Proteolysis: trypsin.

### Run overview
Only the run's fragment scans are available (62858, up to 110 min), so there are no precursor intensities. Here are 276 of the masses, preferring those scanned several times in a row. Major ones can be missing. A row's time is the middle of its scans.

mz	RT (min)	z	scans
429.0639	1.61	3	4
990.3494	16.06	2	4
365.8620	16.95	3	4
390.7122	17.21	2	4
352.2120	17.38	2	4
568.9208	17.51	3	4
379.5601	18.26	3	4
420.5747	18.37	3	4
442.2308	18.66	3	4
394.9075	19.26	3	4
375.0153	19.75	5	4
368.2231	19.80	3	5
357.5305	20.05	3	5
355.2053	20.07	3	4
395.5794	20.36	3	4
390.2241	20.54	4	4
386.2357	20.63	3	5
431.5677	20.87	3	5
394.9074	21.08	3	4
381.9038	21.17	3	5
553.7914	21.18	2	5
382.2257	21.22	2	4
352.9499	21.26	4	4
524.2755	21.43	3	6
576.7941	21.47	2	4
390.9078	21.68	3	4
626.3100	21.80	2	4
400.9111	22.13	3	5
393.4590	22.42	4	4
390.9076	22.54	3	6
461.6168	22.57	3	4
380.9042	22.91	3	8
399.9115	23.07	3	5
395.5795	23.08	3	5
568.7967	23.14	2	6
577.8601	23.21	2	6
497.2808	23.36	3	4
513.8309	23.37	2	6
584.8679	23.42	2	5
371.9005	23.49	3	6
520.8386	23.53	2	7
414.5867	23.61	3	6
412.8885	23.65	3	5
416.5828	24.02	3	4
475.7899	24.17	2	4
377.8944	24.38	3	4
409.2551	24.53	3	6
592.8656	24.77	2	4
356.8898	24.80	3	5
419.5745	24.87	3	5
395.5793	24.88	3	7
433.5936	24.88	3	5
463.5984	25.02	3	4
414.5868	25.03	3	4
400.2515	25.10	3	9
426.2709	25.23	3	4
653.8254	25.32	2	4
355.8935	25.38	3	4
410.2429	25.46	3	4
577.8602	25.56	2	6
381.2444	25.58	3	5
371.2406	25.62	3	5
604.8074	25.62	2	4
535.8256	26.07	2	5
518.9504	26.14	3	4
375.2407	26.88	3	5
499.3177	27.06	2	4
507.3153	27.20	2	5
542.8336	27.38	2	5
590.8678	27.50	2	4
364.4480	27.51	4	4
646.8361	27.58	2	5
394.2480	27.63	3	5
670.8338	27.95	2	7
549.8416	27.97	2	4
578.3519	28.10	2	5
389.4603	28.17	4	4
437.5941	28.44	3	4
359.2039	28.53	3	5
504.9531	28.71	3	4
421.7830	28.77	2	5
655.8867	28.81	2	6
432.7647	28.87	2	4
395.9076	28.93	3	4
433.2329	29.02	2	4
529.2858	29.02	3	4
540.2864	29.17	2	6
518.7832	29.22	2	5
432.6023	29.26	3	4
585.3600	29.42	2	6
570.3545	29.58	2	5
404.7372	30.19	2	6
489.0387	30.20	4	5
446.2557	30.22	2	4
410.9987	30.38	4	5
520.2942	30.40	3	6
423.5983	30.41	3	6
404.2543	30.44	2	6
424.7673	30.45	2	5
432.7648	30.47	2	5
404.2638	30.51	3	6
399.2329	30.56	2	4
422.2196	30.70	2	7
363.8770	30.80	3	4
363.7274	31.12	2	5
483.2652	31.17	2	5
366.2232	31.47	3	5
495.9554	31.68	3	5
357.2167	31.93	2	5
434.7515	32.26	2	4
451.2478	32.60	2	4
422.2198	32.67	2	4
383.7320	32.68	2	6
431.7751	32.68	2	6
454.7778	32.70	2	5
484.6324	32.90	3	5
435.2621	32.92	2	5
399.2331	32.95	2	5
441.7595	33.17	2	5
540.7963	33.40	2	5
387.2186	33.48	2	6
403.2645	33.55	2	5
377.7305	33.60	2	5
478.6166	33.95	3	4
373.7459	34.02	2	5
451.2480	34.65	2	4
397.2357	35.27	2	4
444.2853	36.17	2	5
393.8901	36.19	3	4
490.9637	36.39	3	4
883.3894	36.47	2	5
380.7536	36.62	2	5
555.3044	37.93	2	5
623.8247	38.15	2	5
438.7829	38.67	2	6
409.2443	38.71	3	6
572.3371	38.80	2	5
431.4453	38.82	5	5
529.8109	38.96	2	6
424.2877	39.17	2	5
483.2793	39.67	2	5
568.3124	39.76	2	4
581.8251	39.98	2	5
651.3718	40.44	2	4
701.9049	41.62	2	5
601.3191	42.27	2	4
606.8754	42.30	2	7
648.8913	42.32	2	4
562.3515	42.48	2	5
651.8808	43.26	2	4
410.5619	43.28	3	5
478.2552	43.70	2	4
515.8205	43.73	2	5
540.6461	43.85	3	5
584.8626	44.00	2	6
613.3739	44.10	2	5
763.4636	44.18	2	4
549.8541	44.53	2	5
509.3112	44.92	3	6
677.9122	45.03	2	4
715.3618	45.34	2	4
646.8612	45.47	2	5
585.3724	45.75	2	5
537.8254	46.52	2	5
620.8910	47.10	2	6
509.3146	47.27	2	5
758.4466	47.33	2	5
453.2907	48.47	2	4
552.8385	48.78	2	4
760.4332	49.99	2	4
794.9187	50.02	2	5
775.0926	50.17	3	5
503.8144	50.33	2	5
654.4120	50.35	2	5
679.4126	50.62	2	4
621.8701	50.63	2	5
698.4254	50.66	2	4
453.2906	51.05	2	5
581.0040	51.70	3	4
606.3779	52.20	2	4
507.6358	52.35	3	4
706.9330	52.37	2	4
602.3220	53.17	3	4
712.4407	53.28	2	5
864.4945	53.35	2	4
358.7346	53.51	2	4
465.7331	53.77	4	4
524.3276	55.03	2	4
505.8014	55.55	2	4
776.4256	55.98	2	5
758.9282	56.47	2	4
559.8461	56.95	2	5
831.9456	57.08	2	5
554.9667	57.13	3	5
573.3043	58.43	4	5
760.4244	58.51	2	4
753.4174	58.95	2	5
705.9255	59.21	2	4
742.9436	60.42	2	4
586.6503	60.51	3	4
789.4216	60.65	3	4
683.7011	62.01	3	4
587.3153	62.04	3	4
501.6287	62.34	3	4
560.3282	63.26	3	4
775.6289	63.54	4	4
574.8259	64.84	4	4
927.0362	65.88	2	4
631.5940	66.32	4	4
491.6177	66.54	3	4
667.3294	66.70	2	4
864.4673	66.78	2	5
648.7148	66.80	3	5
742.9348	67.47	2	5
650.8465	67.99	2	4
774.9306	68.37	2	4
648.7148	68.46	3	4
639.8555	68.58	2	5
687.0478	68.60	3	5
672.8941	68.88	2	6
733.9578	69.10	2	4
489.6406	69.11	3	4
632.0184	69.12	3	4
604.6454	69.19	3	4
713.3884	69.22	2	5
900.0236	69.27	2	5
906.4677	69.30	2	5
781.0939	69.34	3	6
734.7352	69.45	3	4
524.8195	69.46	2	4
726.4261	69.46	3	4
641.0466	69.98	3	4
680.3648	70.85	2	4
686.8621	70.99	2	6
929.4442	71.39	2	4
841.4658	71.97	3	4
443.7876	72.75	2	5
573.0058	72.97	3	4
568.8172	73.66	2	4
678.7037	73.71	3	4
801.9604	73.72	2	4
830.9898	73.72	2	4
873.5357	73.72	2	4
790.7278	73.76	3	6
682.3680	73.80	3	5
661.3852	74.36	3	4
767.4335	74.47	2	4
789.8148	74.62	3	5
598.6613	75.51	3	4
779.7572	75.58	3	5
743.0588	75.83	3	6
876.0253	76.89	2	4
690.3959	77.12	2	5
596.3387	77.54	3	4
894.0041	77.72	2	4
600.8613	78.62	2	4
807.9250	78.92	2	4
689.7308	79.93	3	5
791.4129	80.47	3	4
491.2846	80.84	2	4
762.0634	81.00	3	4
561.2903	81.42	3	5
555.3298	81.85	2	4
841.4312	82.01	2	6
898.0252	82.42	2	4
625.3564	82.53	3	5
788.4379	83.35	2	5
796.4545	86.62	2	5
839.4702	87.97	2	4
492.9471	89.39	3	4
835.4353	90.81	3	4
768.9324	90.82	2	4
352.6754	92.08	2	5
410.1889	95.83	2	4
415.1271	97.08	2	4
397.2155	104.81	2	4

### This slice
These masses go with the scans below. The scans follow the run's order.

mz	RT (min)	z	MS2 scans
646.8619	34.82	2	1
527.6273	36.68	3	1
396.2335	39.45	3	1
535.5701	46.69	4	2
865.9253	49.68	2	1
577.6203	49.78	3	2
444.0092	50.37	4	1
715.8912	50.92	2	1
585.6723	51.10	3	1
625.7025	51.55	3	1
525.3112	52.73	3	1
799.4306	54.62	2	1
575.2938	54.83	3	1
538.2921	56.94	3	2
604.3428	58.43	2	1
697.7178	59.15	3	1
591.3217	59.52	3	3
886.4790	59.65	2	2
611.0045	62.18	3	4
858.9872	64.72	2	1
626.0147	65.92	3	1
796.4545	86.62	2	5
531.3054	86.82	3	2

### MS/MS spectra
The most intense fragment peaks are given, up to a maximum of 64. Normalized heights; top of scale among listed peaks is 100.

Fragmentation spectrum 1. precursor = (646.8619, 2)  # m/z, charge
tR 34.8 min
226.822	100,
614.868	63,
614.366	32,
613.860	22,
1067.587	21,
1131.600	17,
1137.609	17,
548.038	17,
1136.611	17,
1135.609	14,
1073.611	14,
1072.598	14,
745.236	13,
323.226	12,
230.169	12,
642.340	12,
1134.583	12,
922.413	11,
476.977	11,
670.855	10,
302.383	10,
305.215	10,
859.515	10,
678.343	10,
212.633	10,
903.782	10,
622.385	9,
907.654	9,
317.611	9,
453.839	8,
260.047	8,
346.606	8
Assigned peaks: none made
Possible peptides: no peptide assigned

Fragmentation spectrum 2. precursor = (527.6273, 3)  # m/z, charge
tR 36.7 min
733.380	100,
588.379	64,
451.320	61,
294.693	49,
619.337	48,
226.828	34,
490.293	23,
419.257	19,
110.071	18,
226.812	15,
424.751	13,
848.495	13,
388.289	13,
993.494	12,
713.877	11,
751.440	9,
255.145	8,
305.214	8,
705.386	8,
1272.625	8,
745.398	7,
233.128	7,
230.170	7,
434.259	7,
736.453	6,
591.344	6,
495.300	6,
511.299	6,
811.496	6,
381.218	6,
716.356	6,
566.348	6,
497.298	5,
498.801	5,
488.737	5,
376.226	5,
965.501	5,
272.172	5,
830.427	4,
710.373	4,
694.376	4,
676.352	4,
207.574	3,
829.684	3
Assigned peaks: 451.320 = y1 +K(tmtpro); 588.379 = y2 +H; 294.693 = y2 2+; 751.440 = y3 +Y; 376.226 = y3 2+; 848.495 = y4 +P; 424.751 = y4 2+; 419.257 = b1 +(tmtpro)-N; 490.293 = b2 +A; 619.337 = b3 +E; 733.380 = b4 +N; 830.427 = b5 +P; 993.494 = b6 +Y; 716.356 = b4-NH3; 591.344 = a3; 705.386 = a4; 965.501 = a6; 110.071 = imm H; 305.214 = intact tag
Possible peptides:
1. (tmtpro)-NAENPYHK(tmtpro) (confidence 99%)

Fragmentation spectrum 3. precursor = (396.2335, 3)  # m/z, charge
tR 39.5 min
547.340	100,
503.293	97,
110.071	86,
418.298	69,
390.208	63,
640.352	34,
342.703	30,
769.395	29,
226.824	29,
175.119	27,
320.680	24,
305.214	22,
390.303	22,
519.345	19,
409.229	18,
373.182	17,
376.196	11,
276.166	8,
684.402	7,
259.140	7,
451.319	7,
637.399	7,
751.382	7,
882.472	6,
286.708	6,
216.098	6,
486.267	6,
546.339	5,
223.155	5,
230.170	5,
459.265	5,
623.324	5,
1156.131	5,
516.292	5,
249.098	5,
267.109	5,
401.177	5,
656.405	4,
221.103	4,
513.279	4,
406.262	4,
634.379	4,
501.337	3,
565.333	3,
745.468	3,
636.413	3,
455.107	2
Assigned peaks: 175.119 = y1 +R; 276.166 = y2 +T; 390.208 = y3 +N; 503.293 = y4 +L; 640.352 = y5 +H; 320.680 = y5 2+; 769.395 = y6 +E; 418.298 = b1 +(tmtpro)-L; 547.340 = b2 +E; 684.402 = b3 +H; 342.703 = b3 2+; 259.140 = y2-NH3; 373.182 = y3-NH3; 486.267 = y4-NH3; 623.324 = y5-NH3; 751.382 = y6-H2O; 376.196 = y6-H2O 2+; 390.303 = a1; 519.345 = a2; 656.405 = a3; 216.098 = int(NT); 249.098 = int(EH-H2O); 267.109 = int(EH); 110.071 = imm H; 305.214 = intact tag
Possible peptides:
1. (tmtpro)-LEHLNTR (confidence 99%)

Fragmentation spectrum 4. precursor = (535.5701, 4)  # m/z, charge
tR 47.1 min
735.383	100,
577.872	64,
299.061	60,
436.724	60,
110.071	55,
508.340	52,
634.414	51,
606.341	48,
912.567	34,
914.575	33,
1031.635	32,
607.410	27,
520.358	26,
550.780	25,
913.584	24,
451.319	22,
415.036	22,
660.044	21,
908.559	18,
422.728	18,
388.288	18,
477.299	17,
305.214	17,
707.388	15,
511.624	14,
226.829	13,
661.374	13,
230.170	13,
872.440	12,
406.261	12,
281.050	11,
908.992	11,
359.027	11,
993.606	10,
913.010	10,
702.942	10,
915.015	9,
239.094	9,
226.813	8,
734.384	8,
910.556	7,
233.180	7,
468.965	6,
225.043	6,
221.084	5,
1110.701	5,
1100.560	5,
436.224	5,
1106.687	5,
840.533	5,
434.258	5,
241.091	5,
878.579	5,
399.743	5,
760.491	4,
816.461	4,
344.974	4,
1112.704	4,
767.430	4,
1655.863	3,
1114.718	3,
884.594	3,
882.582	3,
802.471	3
Assigned peaks: 451.319 = y1 +K(tmtpro); 508.340 = y2 +G; 607.410 = y3 +V; 520.358 = y4 2+ +K(tmtpro); 577.872 = y5 2+ +D; 634.414 = y6 2+ +L; 702.942 = y7 2+ +H; 468.965 = y7 3+; 434.258 = y10 4+ +AEE; 406.261 = b1 +(tmtpro)-T; 477.299 = b2 +A; 606.341 = b3 +E; 735.383 = b4 +E; 872.440 = b5 +H; 436.724 = b5 2+; 1100.560 = b7 +LD; 550.780 = b7 2+; 511.624 = b8 3+ +K(tmtpro); 816.461 = b9 2+ +V; 707.388 = a4; 760.491 = int(LDK(tmtpro)V); 110.071 = imm H; 305.214 = intact tag
Possible peptides:
1. (tmtpro)-TAEEHLDK(tmtpro)VGK(tmtpro) (confidence 99%)

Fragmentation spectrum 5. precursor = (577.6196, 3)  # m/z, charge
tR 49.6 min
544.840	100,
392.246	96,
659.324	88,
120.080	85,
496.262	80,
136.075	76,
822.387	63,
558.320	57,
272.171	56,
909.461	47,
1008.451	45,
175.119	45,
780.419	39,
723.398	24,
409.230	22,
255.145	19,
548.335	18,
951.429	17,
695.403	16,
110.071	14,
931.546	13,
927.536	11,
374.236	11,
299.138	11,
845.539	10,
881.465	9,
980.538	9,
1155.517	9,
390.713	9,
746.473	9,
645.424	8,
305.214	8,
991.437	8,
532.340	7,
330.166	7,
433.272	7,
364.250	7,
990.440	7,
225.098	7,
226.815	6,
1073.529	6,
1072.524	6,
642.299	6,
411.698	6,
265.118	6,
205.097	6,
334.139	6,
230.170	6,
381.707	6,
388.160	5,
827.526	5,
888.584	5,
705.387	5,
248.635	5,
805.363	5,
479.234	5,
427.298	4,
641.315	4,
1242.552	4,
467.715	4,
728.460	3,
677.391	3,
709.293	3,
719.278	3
Assigned peaks: 175.119 = y1 +R; 272.171 = y2 +P; 409.230 = y3 +H; 496.262 = y4 +S; 248.635 = y4 2+; 659.324 = y5 +Y; 330.166 = y5 2+; 822.387 = y6 +Y; 411.698 = y6 2+; 951.429 = y7 +E; 1008.451 = y8 +G; 1155.517 = y9 +F; 1242.552 = y10 +S; 392.246 = b1 +(tmtpro)-S; 723.398 = b4 +PSF; 780.419 = b5 +G; 909.461 = b6 +E; 1072.524 = b7 +Y; 255.145 = y2-NH3; 479.234 = y4-NH3; 641.315 = y5-H2O; 642.299 = y5-NH3; 805.363 = y6-NH3; 990.440 = y8-H2O; 558.320 = b3-H2O; 705.387 = b4-H2O; 364.250 = a1; 548.335 = a3; 695.403 = a4; 881.465 = a6; 205.097 = int(FG); 225.098 = int(SH); 334.139 = int(FGE); 388.160 = int(YSH); 110.071 = imm H; 120.080 = imm F; 136.075 = imm Y; 305.214 = intact tag; 991.437 = y8-H2O M+1; 1073.529 = b7 M+1
Possible peptides:
1. (tmtpro)-SPSFGEYYSHPR (confidence 99%)

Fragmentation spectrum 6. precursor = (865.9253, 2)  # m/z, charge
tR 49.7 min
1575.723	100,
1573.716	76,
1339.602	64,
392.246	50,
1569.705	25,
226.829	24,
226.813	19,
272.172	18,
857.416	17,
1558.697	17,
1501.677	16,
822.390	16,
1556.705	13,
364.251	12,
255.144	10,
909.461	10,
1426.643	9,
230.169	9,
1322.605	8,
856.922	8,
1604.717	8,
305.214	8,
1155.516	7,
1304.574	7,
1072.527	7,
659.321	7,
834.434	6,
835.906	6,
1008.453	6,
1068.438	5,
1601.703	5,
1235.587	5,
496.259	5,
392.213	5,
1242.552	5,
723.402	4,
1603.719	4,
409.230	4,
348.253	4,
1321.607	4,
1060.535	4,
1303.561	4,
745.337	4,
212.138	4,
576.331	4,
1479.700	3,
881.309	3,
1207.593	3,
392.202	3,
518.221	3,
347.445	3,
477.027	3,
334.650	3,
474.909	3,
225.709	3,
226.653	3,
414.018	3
The same neutral mass as scan 5, at another charge and at about the same time. Shared peaks include that scan's y2, y3, y4, y5, y6, y8, y9 and y10.
Assigned peaks: 272.172 = y2 +PR; 409.230 = y3 +H; 496.259 = y4 +S; 659.321 = y5 +Y; 822.390 = y6 +Y; 1008.453 = y8 +GE; 1155.516 = y9 +F; 1242.552 = y10 +S; 1339.602 = y11 +P; 392.246 = b1 +(tmtpro)-S; 576.331 = b3 +PS; 723.402 = b4 +F; 909.461 = b6 +GE; 1072.527 = b7 +Y; 1235.587 = b8 +Y; 1322.605 = b9 +S; 255.144 = y2-NH3; 392.202 = y3-NH3; 1321.607 = y11-H2O; 364.251 = a1; 1207.593 = a8; 856.922 = p-H2O 2+; 857.416 = p-NH3 2+; 518.221 = int(PSFGE); 305.214 = intact tag
Possible peptides:
1. (tmtpro)-SPSFGEYYSHPR (confidence 99%)

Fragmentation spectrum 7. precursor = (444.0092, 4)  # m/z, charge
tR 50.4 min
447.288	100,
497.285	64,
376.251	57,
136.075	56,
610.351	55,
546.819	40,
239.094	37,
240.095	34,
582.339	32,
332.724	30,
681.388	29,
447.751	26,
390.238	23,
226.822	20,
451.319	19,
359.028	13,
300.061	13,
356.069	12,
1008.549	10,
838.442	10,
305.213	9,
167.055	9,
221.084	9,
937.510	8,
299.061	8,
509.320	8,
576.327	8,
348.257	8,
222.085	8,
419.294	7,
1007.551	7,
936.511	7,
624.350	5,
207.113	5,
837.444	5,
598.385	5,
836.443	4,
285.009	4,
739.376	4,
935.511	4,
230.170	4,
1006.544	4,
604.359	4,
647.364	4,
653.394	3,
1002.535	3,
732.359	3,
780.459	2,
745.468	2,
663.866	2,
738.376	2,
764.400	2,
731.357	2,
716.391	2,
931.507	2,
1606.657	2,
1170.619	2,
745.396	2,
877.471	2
Assigned peaks: 332.724 = y3 2+ +GK(tmtpro)R; 390.238 = y4 2+ +D; 447.751 = y5 2+ +D; 497.285 = y6 2+ +V; 546.819 = y7 2+ +V; 582.339 = y8 2+ +A; 663.866 = y9 2+ +Y; 376.251 = b1 +(tmtpro)-A; 447.288 = b2 +A; 610.351 = b3 +Y; 681.388 = b4 +A; 780.459 = b5 +V; 877.471 = y5-NH3; 348.257 = a1; 419.294 = a2; 653.394 = a4; 136.075 = imm Y; 305.213 = intact tag
Possible peptides:
1. (tmtpro)-AAYAVVDDGK(tmtpro)R (confidence 99%)

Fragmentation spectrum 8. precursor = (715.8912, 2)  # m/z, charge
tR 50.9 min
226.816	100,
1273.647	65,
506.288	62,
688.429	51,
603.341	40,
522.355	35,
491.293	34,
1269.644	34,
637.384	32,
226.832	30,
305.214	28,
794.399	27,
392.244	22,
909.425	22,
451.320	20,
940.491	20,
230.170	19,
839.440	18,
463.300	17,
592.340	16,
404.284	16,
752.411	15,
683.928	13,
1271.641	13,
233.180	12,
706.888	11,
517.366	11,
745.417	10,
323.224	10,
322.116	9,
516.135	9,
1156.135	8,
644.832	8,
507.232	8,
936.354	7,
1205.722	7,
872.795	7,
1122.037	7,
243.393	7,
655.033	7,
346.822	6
Assigned peaks: 451.320 = y1 +K(tmtpro); 522.355 = y2 +A; 637.384 = y3 +D; 752.411 = y4 +N(deam); 839.440 = y5 +S; 940.491 = y6 +T; 491.293 = b1 +(tmtpro)-W; 592.340 = b2 +T; 794.399 = b4 +SN(deam); 909.425 = b5 +D; 463.300 = a1; 706.888 = p-H2O 2+; 305.214 = intact tag
Possible peptides:
1. (tmtpro)-WTSN(deam)DAK(tmtpro) (confidence 99%)

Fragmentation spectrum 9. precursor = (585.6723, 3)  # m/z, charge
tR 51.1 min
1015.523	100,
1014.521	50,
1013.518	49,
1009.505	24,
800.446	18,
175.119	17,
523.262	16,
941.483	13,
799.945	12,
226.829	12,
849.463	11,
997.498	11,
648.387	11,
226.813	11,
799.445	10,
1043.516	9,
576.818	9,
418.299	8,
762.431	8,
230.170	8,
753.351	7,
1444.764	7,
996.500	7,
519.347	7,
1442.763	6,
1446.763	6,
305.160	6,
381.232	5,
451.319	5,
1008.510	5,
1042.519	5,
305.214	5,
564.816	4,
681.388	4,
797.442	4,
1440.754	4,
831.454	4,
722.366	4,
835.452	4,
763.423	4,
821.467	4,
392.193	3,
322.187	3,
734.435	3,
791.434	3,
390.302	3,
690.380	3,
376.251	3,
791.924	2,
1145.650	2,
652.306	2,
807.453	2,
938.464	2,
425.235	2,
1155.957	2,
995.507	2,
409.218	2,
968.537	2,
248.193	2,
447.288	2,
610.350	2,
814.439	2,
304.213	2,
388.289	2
Assigned peaks: 175.119 = y1 +R; 304.213 = y2 2+ +K(tmtpro); 381.232 = y4 2+ +D(-h2o)G; 1145.650 = y8; 690.380 = y10 2+ +AY; 376.251 = b1 +(tmtpro)-A; 447.288 = b2 +A; 610.350 = b3 +Y; 681.388 = b4 +A; 564.816 = y8-NH3 2+; 305.214 = intact tag
Possible peptides:
1. (tmtpro)-AAYAVVDD(-h2o)GK(tmtpro)R (confidence 30%)
2. (tmtpro)-AAYAVVD(-h2o)DGK(tmtpro)R (confidence 10%)
The site of the modification is ambiguous.

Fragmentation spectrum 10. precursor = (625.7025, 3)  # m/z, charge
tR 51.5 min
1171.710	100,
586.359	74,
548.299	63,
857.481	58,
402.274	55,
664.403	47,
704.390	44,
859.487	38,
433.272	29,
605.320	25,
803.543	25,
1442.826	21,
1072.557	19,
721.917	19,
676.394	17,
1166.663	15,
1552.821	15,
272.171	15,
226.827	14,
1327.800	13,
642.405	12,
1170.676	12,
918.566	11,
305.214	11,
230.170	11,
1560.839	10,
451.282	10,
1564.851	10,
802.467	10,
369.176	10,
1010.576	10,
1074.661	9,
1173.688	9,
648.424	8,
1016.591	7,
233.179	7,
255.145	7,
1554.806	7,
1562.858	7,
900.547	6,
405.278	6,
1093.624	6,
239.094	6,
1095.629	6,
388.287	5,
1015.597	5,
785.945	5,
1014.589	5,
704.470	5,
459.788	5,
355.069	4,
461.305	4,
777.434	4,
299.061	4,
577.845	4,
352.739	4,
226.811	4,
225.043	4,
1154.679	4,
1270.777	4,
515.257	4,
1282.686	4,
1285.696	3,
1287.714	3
Assigned peaks: 272.171 = y2 +PR; 704.470 = y3 +K(tmtpro); 352.739 = y3 2+; 803.543 = y4 +V; 402.274 = y4 2+; 918.566 = y5 +D; 459.788 = y5 2+; 1074.661 = y7 +GV; 1171.710 = y8 +P; 586.359 = y8 2+; 1270.777 = y9 +V; 1327.800 = y10 +G; 664.403 = y10 2+; 1442.826 = y11 +N(deam); 721.917 = y11 2+; 433.272 = b1 +(tmtpro)-Q; 548.299 = b2 +N(deam); 605.320 = b3 +G; 704.390 = b4 +V; 1072.557 = b8; 802.467 = b10 2+ +VK(tmtpro); 255.145 = y2-NH3; 1154.679 = y8-NH3; 577.845 = y8-NH3 2+; 405.278 = a1; 676.394 = a4; 369.176 = int(N(deam)GVP); 900.547 = int(PGVDVK(tmtpro)); 305.214 = intact tag
Possible peptides:
1. (tmtpro)-QN(deam)GVPGVDVK(tmtpro)PR (confidence 99%)

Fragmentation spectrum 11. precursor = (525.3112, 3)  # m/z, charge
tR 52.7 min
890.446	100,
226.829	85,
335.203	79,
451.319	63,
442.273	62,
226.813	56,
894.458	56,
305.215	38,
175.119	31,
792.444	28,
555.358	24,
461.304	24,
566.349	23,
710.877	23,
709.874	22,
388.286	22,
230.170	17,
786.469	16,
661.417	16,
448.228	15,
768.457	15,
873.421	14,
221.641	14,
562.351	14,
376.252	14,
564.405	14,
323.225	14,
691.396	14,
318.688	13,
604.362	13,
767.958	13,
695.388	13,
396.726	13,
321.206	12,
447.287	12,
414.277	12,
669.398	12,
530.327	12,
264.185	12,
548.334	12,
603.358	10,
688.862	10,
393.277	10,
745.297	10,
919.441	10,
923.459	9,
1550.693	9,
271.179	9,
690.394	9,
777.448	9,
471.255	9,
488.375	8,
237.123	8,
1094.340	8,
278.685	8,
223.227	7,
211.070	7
Assigned peaks: 451.319 = y1 +K(tmtpro); 566.349 = y2 +D; 695.388 = y3 +E; 792.444 = y4 +P; 396.726 = y4 2+; 442.273 = b1 +(tmtpro)-H; 221.641 = b1 2+; 555.358 = b2 +L; 669.398 = b3 +N; 335.203 = b3 2+; 548.334 = y2-H2O; 414.277 = a1; 305.215 = intact tag
Possible peptides:
1. (tmtpro)-HLNLPEDK(tmtpro) (confidence 99%)

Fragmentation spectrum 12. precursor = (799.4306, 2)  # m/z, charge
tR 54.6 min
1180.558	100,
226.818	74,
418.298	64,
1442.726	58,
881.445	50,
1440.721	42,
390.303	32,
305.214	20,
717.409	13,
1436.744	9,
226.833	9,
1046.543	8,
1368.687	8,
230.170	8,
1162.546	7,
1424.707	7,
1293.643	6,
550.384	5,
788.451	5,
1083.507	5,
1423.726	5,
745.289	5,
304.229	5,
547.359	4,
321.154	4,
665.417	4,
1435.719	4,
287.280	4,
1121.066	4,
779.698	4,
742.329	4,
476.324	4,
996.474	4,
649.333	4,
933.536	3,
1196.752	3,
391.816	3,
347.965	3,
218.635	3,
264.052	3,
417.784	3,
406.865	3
Assigned peaks: 881.445 = y8; 996.474 = y9 +D; 1083.507 = y10 +S; 1180.558 = y11 +P; 418.298 = b1 +(tmtpro)-L; 717.409 = b4 +PSD; 788.451 = b5 +A; 1046.543 = b8 +GSN; 1423.726 = b11 +ITY; 321.154 = y2-NH3; 649.333 = y5-NH3; 1162.546 = y11-H2O; 390.303 = a1; 305.214 = intact tag
Possible peptides:
1. (tmtpro)-LPSDAGSNITYR (confidence 99%)

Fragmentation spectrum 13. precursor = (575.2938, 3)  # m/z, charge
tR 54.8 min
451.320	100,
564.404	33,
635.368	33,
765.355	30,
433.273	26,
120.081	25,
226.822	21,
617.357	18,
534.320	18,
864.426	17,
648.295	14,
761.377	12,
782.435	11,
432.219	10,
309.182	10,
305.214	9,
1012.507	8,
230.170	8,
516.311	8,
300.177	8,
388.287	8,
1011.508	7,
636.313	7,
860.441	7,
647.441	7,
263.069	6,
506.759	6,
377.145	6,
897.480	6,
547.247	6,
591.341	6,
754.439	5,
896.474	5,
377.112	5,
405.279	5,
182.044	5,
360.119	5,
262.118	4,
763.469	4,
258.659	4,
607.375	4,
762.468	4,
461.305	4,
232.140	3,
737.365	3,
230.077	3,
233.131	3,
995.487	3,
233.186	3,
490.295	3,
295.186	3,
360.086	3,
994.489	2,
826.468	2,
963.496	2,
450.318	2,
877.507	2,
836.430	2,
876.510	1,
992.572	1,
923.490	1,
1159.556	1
Assigned peaks: 232.140 = y2 +GR; 432.219 = y4 +AE; 547.247 = y5 +D; 648.295 = y6 +T; 761.377 = y7 +L; 860.441 = y8 +V; 636.313 = b3 +(tmtpro)-SDE; 765.355 = b4 +E; 864.426 = b5 +V; 963.496 = b6 +V; 737.365 = a4; 836.430 = a5; 305.214 = intact tag
Possible peptides:
1. (tmtpro)-SDEEVVLTDAEGR (confidence 99%)
Further peaks fit a co-eluting peptide: (tmtpro)-QTTFNDM(ox)IK(tmtpro) (3+, m/z 574.65): 451.320 = y1; 534.320 = b2; 564.404 = y2; 635.368 = b3; 782.435 = b4; 826.468 = y4; 896.474 = b5; 1011.508 = b6

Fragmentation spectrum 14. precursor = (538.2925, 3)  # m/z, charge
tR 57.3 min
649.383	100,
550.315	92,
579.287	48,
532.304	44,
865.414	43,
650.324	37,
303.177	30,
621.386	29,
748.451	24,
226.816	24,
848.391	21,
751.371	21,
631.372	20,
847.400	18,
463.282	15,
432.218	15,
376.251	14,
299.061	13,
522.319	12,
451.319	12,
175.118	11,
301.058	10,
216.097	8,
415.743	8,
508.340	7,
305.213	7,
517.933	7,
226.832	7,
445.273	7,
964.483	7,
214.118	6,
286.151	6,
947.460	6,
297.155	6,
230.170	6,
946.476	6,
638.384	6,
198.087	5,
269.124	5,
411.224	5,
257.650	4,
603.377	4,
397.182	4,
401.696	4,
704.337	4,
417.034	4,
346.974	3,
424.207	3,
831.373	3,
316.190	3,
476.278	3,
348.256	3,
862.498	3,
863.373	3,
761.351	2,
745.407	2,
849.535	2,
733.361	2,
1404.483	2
Assigned peaks: 175.118 = y1 +R; 303.177 = y2 +Q; 432.218 = y3 +E; 579.287 = y4 +F; 650.324 = y5 +A; 751.371 = y6 +T; 865.414 = y7 +N; 964.483 = y8 +V; 376.251 = b1 +(tmtpro)-A; 463.282 = b2 +S; 550.315 = b3 +S; 649.383 = b4 +V; 748.451 = b5 +V; 862.498 = b6 +N; 286.151 = y2-NH3; 733.361 = y6-H2O; 847.400 = y7-H2O; 848.391 = y7-NH3; 424.207 = y7-H2O 2+; 946.476 = y8-H2O; 947.460 = y8-NH3; 445.273 = b2-H2O; 532.304 = b3-H2O; 631.372 = b4-H2O; 348.256 = a1; 522.319 = a3; 621.386 = a4; 198.087 = int(NT-H2O); 214.118 = int(VN); 216.097 = int(NT); 305.213 = intact tag
Possible peptides:
1. (tmtpro)-ASSVVNTAFEQR (confidence 99%)

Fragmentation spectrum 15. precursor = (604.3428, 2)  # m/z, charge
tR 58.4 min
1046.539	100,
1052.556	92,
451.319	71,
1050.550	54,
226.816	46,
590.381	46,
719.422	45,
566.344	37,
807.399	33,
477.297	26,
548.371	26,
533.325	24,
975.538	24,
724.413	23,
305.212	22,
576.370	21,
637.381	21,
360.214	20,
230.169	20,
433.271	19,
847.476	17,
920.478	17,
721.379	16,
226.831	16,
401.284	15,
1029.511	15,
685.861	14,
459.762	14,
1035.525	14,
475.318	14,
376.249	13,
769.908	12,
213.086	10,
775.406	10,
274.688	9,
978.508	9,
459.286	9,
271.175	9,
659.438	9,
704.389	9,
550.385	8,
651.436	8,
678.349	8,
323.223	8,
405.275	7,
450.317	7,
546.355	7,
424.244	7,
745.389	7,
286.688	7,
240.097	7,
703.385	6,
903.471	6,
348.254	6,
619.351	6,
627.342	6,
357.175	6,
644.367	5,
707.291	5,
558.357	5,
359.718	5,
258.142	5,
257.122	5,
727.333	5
Assigned peaks: 401.284 = y3 +LLR; 644.367 = y5 +NE; 775.406 = y6 +M; 433.271 = b1 +(tmtpro)-Q; 678.349 = b3 +MN; 807.399 = b4 +E; 920.478 = b5 +L; 271.175 = y2-NH3; 627.342 = y5-NH3; 405.275 = a1; 305.212 = intact tag
Possible peptides:
1. (tmtpro)-QMNELLR (confidence 90%)
Further peaks fit a co-eluting peptide: (tmtpro)-ATLEQAGLSADK(tmtpro) (3+, m/z 604.68): 451.319 = y1; 477.297 = b2; 566.344 = y2; 590.381 = b3; 637.381 = y3; 719.422 = b4; 724.413 = y4; 847.476 = b5; 975.538 = b7

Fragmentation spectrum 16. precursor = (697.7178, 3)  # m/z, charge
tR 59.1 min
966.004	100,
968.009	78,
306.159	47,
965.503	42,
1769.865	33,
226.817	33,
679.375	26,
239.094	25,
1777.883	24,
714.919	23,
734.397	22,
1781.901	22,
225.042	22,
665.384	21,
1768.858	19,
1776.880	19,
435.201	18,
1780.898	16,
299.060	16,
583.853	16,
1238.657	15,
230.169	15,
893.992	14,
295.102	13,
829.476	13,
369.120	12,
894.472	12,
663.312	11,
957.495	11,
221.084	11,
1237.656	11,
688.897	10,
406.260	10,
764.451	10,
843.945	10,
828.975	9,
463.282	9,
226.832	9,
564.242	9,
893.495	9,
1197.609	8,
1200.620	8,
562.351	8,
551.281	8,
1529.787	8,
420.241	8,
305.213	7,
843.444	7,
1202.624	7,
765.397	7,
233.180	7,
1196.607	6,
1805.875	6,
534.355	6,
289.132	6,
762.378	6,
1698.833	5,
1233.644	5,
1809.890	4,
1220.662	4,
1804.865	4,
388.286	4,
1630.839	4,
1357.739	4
Assigned peaks: 306.159 = y2 +MR; 435.201 = y3 +E; 564.242 = y4 +E; 663.312 = y5 +V; 762.378 = y6 +V; 1357.739 = y8 +K(tmtpro)Y; 679.375 = y8 2+; 1529.787 = y10 +GD; 765.397 = y10 2+; 843.444 = y12 2+ +GV; 406.260 = b1 +(tmtpro)-T; 463.282 = b2 +G; 562.351 = b3 +V; 734.397 = b5 +GD; 583.853 = b6 2+ +K(tmtpro); 665.384 = b7 2+ +Y; 714.919 = b8 2+ +V; 764.451 = b9 2+ +V; 828.975 = b10 2+ +E; 893.495 = b11 2+ +E; 289.132 = y2-NH3; 534.355 = a3; 305.213 = intact tag; 829.476 = b10 2+ M+1; 843.945 = y12 2+ M+1; 893.992 = b11 2+ M+1
Possible peptides:
1. (tmtpro)-TGVGDK(tmtpro)YVVEEMR (confidence 99%)

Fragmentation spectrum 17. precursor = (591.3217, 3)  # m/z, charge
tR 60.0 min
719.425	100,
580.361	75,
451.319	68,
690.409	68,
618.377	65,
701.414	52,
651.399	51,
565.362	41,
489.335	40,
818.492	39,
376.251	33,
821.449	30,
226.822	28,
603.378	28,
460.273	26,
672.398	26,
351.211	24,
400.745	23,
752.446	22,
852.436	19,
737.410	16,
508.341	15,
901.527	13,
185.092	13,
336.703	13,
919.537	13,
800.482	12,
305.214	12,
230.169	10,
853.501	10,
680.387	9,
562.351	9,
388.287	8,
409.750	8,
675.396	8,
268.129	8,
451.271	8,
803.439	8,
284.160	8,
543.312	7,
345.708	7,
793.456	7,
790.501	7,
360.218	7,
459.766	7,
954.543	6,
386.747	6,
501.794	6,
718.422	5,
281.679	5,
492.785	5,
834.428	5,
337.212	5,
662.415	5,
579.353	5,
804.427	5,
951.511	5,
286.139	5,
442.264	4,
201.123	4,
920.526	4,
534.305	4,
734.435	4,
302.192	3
Assigned peaks: 451.319 = y1 +K(tmtpro); 508.341 = y2 +G; 565.362 = y3 +G; 680.387 = y4 +N(deam); 737.410 = y5 +G; 852.436 = y6 +D; 951.511 = y7 +V; 376.251 = b1 +(tmtpro)-A; 489.335 = b2 +L; 603.378 = b3 +N; 690.409 = b4 +S; 821.449 = b5 +M; 920.526 = b6 +V; 834.428 = y6-H2O; 672.398 = b4-H2O; 803.439 = b5-H2O; 804.427 = b5-NH3; 662.415 = a4; 793.456 = a5; 305.214 = intact tag
Possible peptides:
1. (tmtpro)-ALNSMVDGN(deam)GGK(tmtpro) (confidence 99%)

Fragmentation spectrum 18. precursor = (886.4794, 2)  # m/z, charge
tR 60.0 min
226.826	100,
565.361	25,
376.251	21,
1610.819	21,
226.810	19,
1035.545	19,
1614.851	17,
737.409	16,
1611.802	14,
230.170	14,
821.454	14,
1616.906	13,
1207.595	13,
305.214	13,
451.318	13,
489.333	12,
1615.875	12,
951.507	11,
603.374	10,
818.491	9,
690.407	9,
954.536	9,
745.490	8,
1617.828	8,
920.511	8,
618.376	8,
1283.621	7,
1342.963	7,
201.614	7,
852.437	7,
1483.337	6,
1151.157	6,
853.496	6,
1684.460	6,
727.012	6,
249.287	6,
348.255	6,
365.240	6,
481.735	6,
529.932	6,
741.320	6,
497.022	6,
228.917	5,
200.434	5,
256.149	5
The same neutral mass as scan 17, at another charge and at about the same time. The peaks in common include that scan's b4, b5, b6, y1, y3, y5, y6 and y7.
Assigned peaks: 451.318 = y1 +K(tmtpro); 565.361 = y3 +GG; 737.409 = y5 +GN(deam); 852.437 = y6 +D; 951.507 = y7 +V; 1283.621 = y10 +NSM; 376.251 = b1 +(tmtpro)-A; 489.333 = b2 +L; 603.374 = b3 +N; 690.407 = b4 +S; 821.454 = b5 +M; 920.511 = b6 +V; 1035.545 = b7 +D; 1207.595 = b9 +GN(deam); 348.255 = a1; 305.214 = intact tag
Possible peptides:
1. (tmtpro)-ALNSMVDGN(deam)GGK(tmtpro) (confidence 99%)

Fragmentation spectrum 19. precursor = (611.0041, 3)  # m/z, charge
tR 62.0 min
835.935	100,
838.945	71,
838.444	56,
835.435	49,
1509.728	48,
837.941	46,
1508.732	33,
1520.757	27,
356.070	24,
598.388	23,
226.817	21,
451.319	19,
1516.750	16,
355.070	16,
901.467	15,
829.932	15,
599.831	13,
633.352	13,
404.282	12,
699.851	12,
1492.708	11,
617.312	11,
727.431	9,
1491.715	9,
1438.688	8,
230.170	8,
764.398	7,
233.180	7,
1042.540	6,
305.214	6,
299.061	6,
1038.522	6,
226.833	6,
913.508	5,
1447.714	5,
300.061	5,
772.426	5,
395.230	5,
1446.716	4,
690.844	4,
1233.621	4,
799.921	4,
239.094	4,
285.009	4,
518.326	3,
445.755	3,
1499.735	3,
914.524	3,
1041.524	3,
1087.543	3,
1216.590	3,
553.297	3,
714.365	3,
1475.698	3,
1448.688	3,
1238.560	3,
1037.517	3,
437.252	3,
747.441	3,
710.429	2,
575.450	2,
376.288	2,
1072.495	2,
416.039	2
Assigned peaks: 451.319 = y1 +K(tmtpro); 598.388 = y2 +F; 727.431 = y3 +E; 913.508 = y4 +W; 599.831 = y6 2+ +RE; 714.365 = y8 2+ +ND; 404.282 = b1 +(tmtpro)-V; 518.326 = b2 +N; 633.352 = b3 +D; 395.230 = b4 2+ +R; 1233.621 = b7 +EWE; 617.312 = b7 2+; 690.844 = b8 2+ +F; 772.426 = b4-NH3; 901.467 = b5-NH3; 1087.543 = b6-NH3; 1216.590 = b7-NH3; 376.288 = a1; 305.214 = intact tag
Possible peptides:
1. (tmtpro)-VNDREWEFK(tmtpro) (confidence 99%)

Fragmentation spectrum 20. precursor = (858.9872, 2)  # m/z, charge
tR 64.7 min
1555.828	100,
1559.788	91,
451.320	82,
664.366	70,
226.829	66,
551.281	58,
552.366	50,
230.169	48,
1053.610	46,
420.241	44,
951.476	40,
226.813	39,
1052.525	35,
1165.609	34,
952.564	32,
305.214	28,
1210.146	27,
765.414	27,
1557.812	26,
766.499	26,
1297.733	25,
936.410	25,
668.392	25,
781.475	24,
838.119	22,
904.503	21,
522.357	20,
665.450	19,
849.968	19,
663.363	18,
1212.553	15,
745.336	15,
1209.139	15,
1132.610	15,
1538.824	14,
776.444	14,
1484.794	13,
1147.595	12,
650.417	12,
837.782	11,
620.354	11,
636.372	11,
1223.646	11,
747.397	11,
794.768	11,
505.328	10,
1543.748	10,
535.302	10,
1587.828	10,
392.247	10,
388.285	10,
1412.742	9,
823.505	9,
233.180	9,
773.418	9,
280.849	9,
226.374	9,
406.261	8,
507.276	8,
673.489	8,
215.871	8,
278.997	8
Assigned peaks: 451.320 = y1 +K(tmtpro); 552.366 = y2 +T; 665.450 = y3 +L; 766.499 = y4 +T; 952.564 = y6 +GE; 1053.610 = y7 +T; 1297.733 = y9 +MI; 420.241 = b1 +(tmtpro)-D; 551.281 = b2 +M; 664.366 = b3 +I; 765.414 = b4 +T; 951.476 = b6 +GE; 1052.525 = b7 +T; 1165.609 = b8 +L; 747.397 = b4-H2O; 1147.595 = b8-H2O; 392.247 = a1; 636.372 = a3; 305.214 = intact tag
Possible peptides:
1. (tmtpro)-DMITGETLTK(tmtpro) (confidence 99%)

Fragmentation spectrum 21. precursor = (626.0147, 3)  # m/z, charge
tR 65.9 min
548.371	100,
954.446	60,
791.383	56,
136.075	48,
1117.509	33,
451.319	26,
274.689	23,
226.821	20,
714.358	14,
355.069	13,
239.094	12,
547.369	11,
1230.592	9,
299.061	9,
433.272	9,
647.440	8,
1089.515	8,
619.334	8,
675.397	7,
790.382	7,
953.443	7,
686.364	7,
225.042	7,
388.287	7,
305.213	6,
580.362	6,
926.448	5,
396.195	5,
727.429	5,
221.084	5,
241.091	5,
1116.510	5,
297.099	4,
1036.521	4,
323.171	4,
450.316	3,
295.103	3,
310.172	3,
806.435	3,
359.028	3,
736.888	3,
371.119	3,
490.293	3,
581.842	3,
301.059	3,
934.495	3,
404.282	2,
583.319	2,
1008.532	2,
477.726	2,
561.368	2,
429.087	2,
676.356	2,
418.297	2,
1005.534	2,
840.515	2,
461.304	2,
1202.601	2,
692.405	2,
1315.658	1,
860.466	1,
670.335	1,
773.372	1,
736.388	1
Assigned peaks: 451.319 = y1 +K(tmtpro); 580.362 = y2 +E; 727.429 = y3 +F; 840.515 = y4 +L; 581.842 = y7 2+ +PPQ; 860.466 = y12 2+; 583.319 = b5; 714.358 = b6 +M; 1036.521 = b9 +PPQ; 686.364 = a6; 1008.532 = a9; 305.213 = intact tag
Possible peptides:
1. RVPETMPPQLFEK(tmtpro) (confidence 90%)

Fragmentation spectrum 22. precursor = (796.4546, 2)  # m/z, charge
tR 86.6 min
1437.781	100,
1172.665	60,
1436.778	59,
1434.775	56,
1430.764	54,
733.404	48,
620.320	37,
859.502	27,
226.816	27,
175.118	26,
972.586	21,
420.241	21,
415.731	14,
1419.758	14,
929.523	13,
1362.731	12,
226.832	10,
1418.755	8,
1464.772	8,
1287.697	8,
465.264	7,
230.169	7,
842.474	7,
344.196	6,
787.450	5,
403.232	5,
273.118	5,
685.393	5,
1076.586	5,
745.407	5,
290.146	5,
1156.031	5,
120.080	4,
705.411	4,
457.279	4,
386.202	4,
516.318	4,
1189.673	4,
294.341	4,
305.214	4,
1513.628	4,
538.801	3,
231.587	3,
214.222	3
Assigned peaks: 175.118 = y1 +R; 290.146 = y2 +D; 403.232 = y3 +L; 516.318 = y4 +L; 859.502 = y7 +PVF; 972.586 = y8 +I; 1172.665 = y10 +AE; 420.241 = b1 +(tmtpro)-D; 620.320 = b3 +AE; 733.404 = b4 +I; 929.523 = b6 +PV; 1076.586 = b7 +F; 1189.673 = b8 +L; 273.118 = y2-NH3; 386.202 = y3-NH3; 842.474 = y7-NH3; 705.411 = a4; 787.450 = p-H2O 2+; 344.196 = int(PVF); 457.279 = int(IPVF); 685.393 = int(PVFLLD); 120.080 = imm F; 305.214 = intact tag
Possible peptides:
1. (tmtpro)-DAEIPVFLLDR (confidence 99%)

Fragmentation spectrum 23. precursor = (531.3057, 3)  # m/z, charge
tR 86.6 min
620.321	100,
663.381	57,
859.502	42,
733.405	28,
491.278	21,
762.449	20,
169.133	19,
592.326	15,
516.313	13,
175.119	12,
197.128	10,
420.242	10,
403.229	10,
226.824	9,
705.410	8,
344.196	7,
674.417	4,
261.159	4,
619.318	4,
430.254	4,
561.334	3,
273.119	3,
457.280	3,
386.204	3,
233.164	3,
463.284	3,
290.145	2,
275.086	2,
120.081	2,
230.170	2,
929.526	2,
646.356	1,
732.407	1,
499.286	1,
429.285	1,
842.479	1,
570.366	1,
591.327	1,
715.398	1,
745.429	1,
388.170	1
The same neutral mass as scan 22, in a different charge state and at about the same time. Shared peaks include that scan's b3, b4, b6, y1, y2, y3, y4 and y7.
Assigned peaks: 175.119 = y1 +R; 290.145 = y2 +D; 403.229 = y3 +L; 516.313 = y4 +L; 663.381 = y5 +F; 762.449 = y6 +V; 859.502 = y7 +P; 430.254 = y7 2+; 420.242 = b1 +(tmtpro)-D; 491.278 = b2 +A; 620.321 = b3 +E; 733.405 = b4 +I; 929.526 = b6 +PV; 273.119 = y2-NH3; 386.204 = y3-NH3; 499.286 = y4-NH3; 646.356 = y5-NH3; 745.429 = y6-NH3; 842.479 = y7-NH3; 715.398 = b4-H2O; 463.284 = a2; 592.326 = a3; 705.410 = a4; 169.133 = int(PV-CO); 197.128 = int(PV); 233.164 = int(FL-CO); 261.159 = int(FL); 344.196 = int(PVF); 457.280 = int(IPVF); 570.366 = int(PVFLL); 120.081 = imm F
Possible peptides:
1. (tmtpro)-DAEIPVFLLDR (confidence 99%)

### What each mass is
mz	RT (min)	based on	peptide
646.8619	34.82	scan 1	no label
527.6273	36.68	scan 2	(tmtpro)-NAENPYHK(tmtpro)
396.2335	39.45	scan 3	(tmtpro)-LEHLNTR
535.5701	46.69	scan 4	(tmtpro)-TAEEHLDK(tmtpro)VGK(tmtpro)
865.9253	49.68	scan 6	(tmtpro)-SPSFGEYYSHPR
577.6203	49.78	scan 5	(tmtpro)-SPSFGEYYSHPR
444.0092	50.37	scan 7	(tmtpro)-AAYAVVDDGK(tmtpro)R
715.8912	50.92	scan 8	(tmtpro)-WTSN(deam)DAK(tmtpro)
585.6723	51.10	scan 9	(tmtpro)-AAYAVVDD(-h2o)GK(tmtpro)R (only a guess)
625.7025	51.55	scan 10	(tmtpro)-QN(deam)GVPGVDVK(tmtpro)PR
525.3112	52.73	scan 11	(tmtpro)-HLNLPEDK(tmtpro)
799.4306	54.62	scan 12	(tmtpro)-LPSDAGSNITYR
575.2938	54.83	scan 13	(tmtpro)-SDEEVVLTDAEGR
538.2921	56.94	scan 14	(tmtpro)-ASSVVNTAFEQR
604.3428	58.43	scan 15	(tmtpro)-QMNELLR
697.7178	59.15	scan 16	(tmtpro)-TGVGDK(tmtpro)YVVEEMR
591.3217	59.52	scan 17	(tmtpro)-ALNSMVDGN(deam)GGK(tmtpro)
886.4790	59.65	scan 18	(tmtpro)-ALNSMVDGN(deam)GGK(tmtpro)
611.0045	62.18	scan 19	(tmtpro)-VNDREWEFK(tmtpro)
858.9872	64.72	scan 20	(tmtpro)-DMITGETLTK(tmtpro)
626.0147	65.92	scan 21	RVPETMPPQLFEK(tmtpro)
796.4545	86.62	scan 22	(tmtpro)-DAEIPVFLLDR
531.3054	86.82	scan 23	(tmtpro)-DAEIPVFLLDR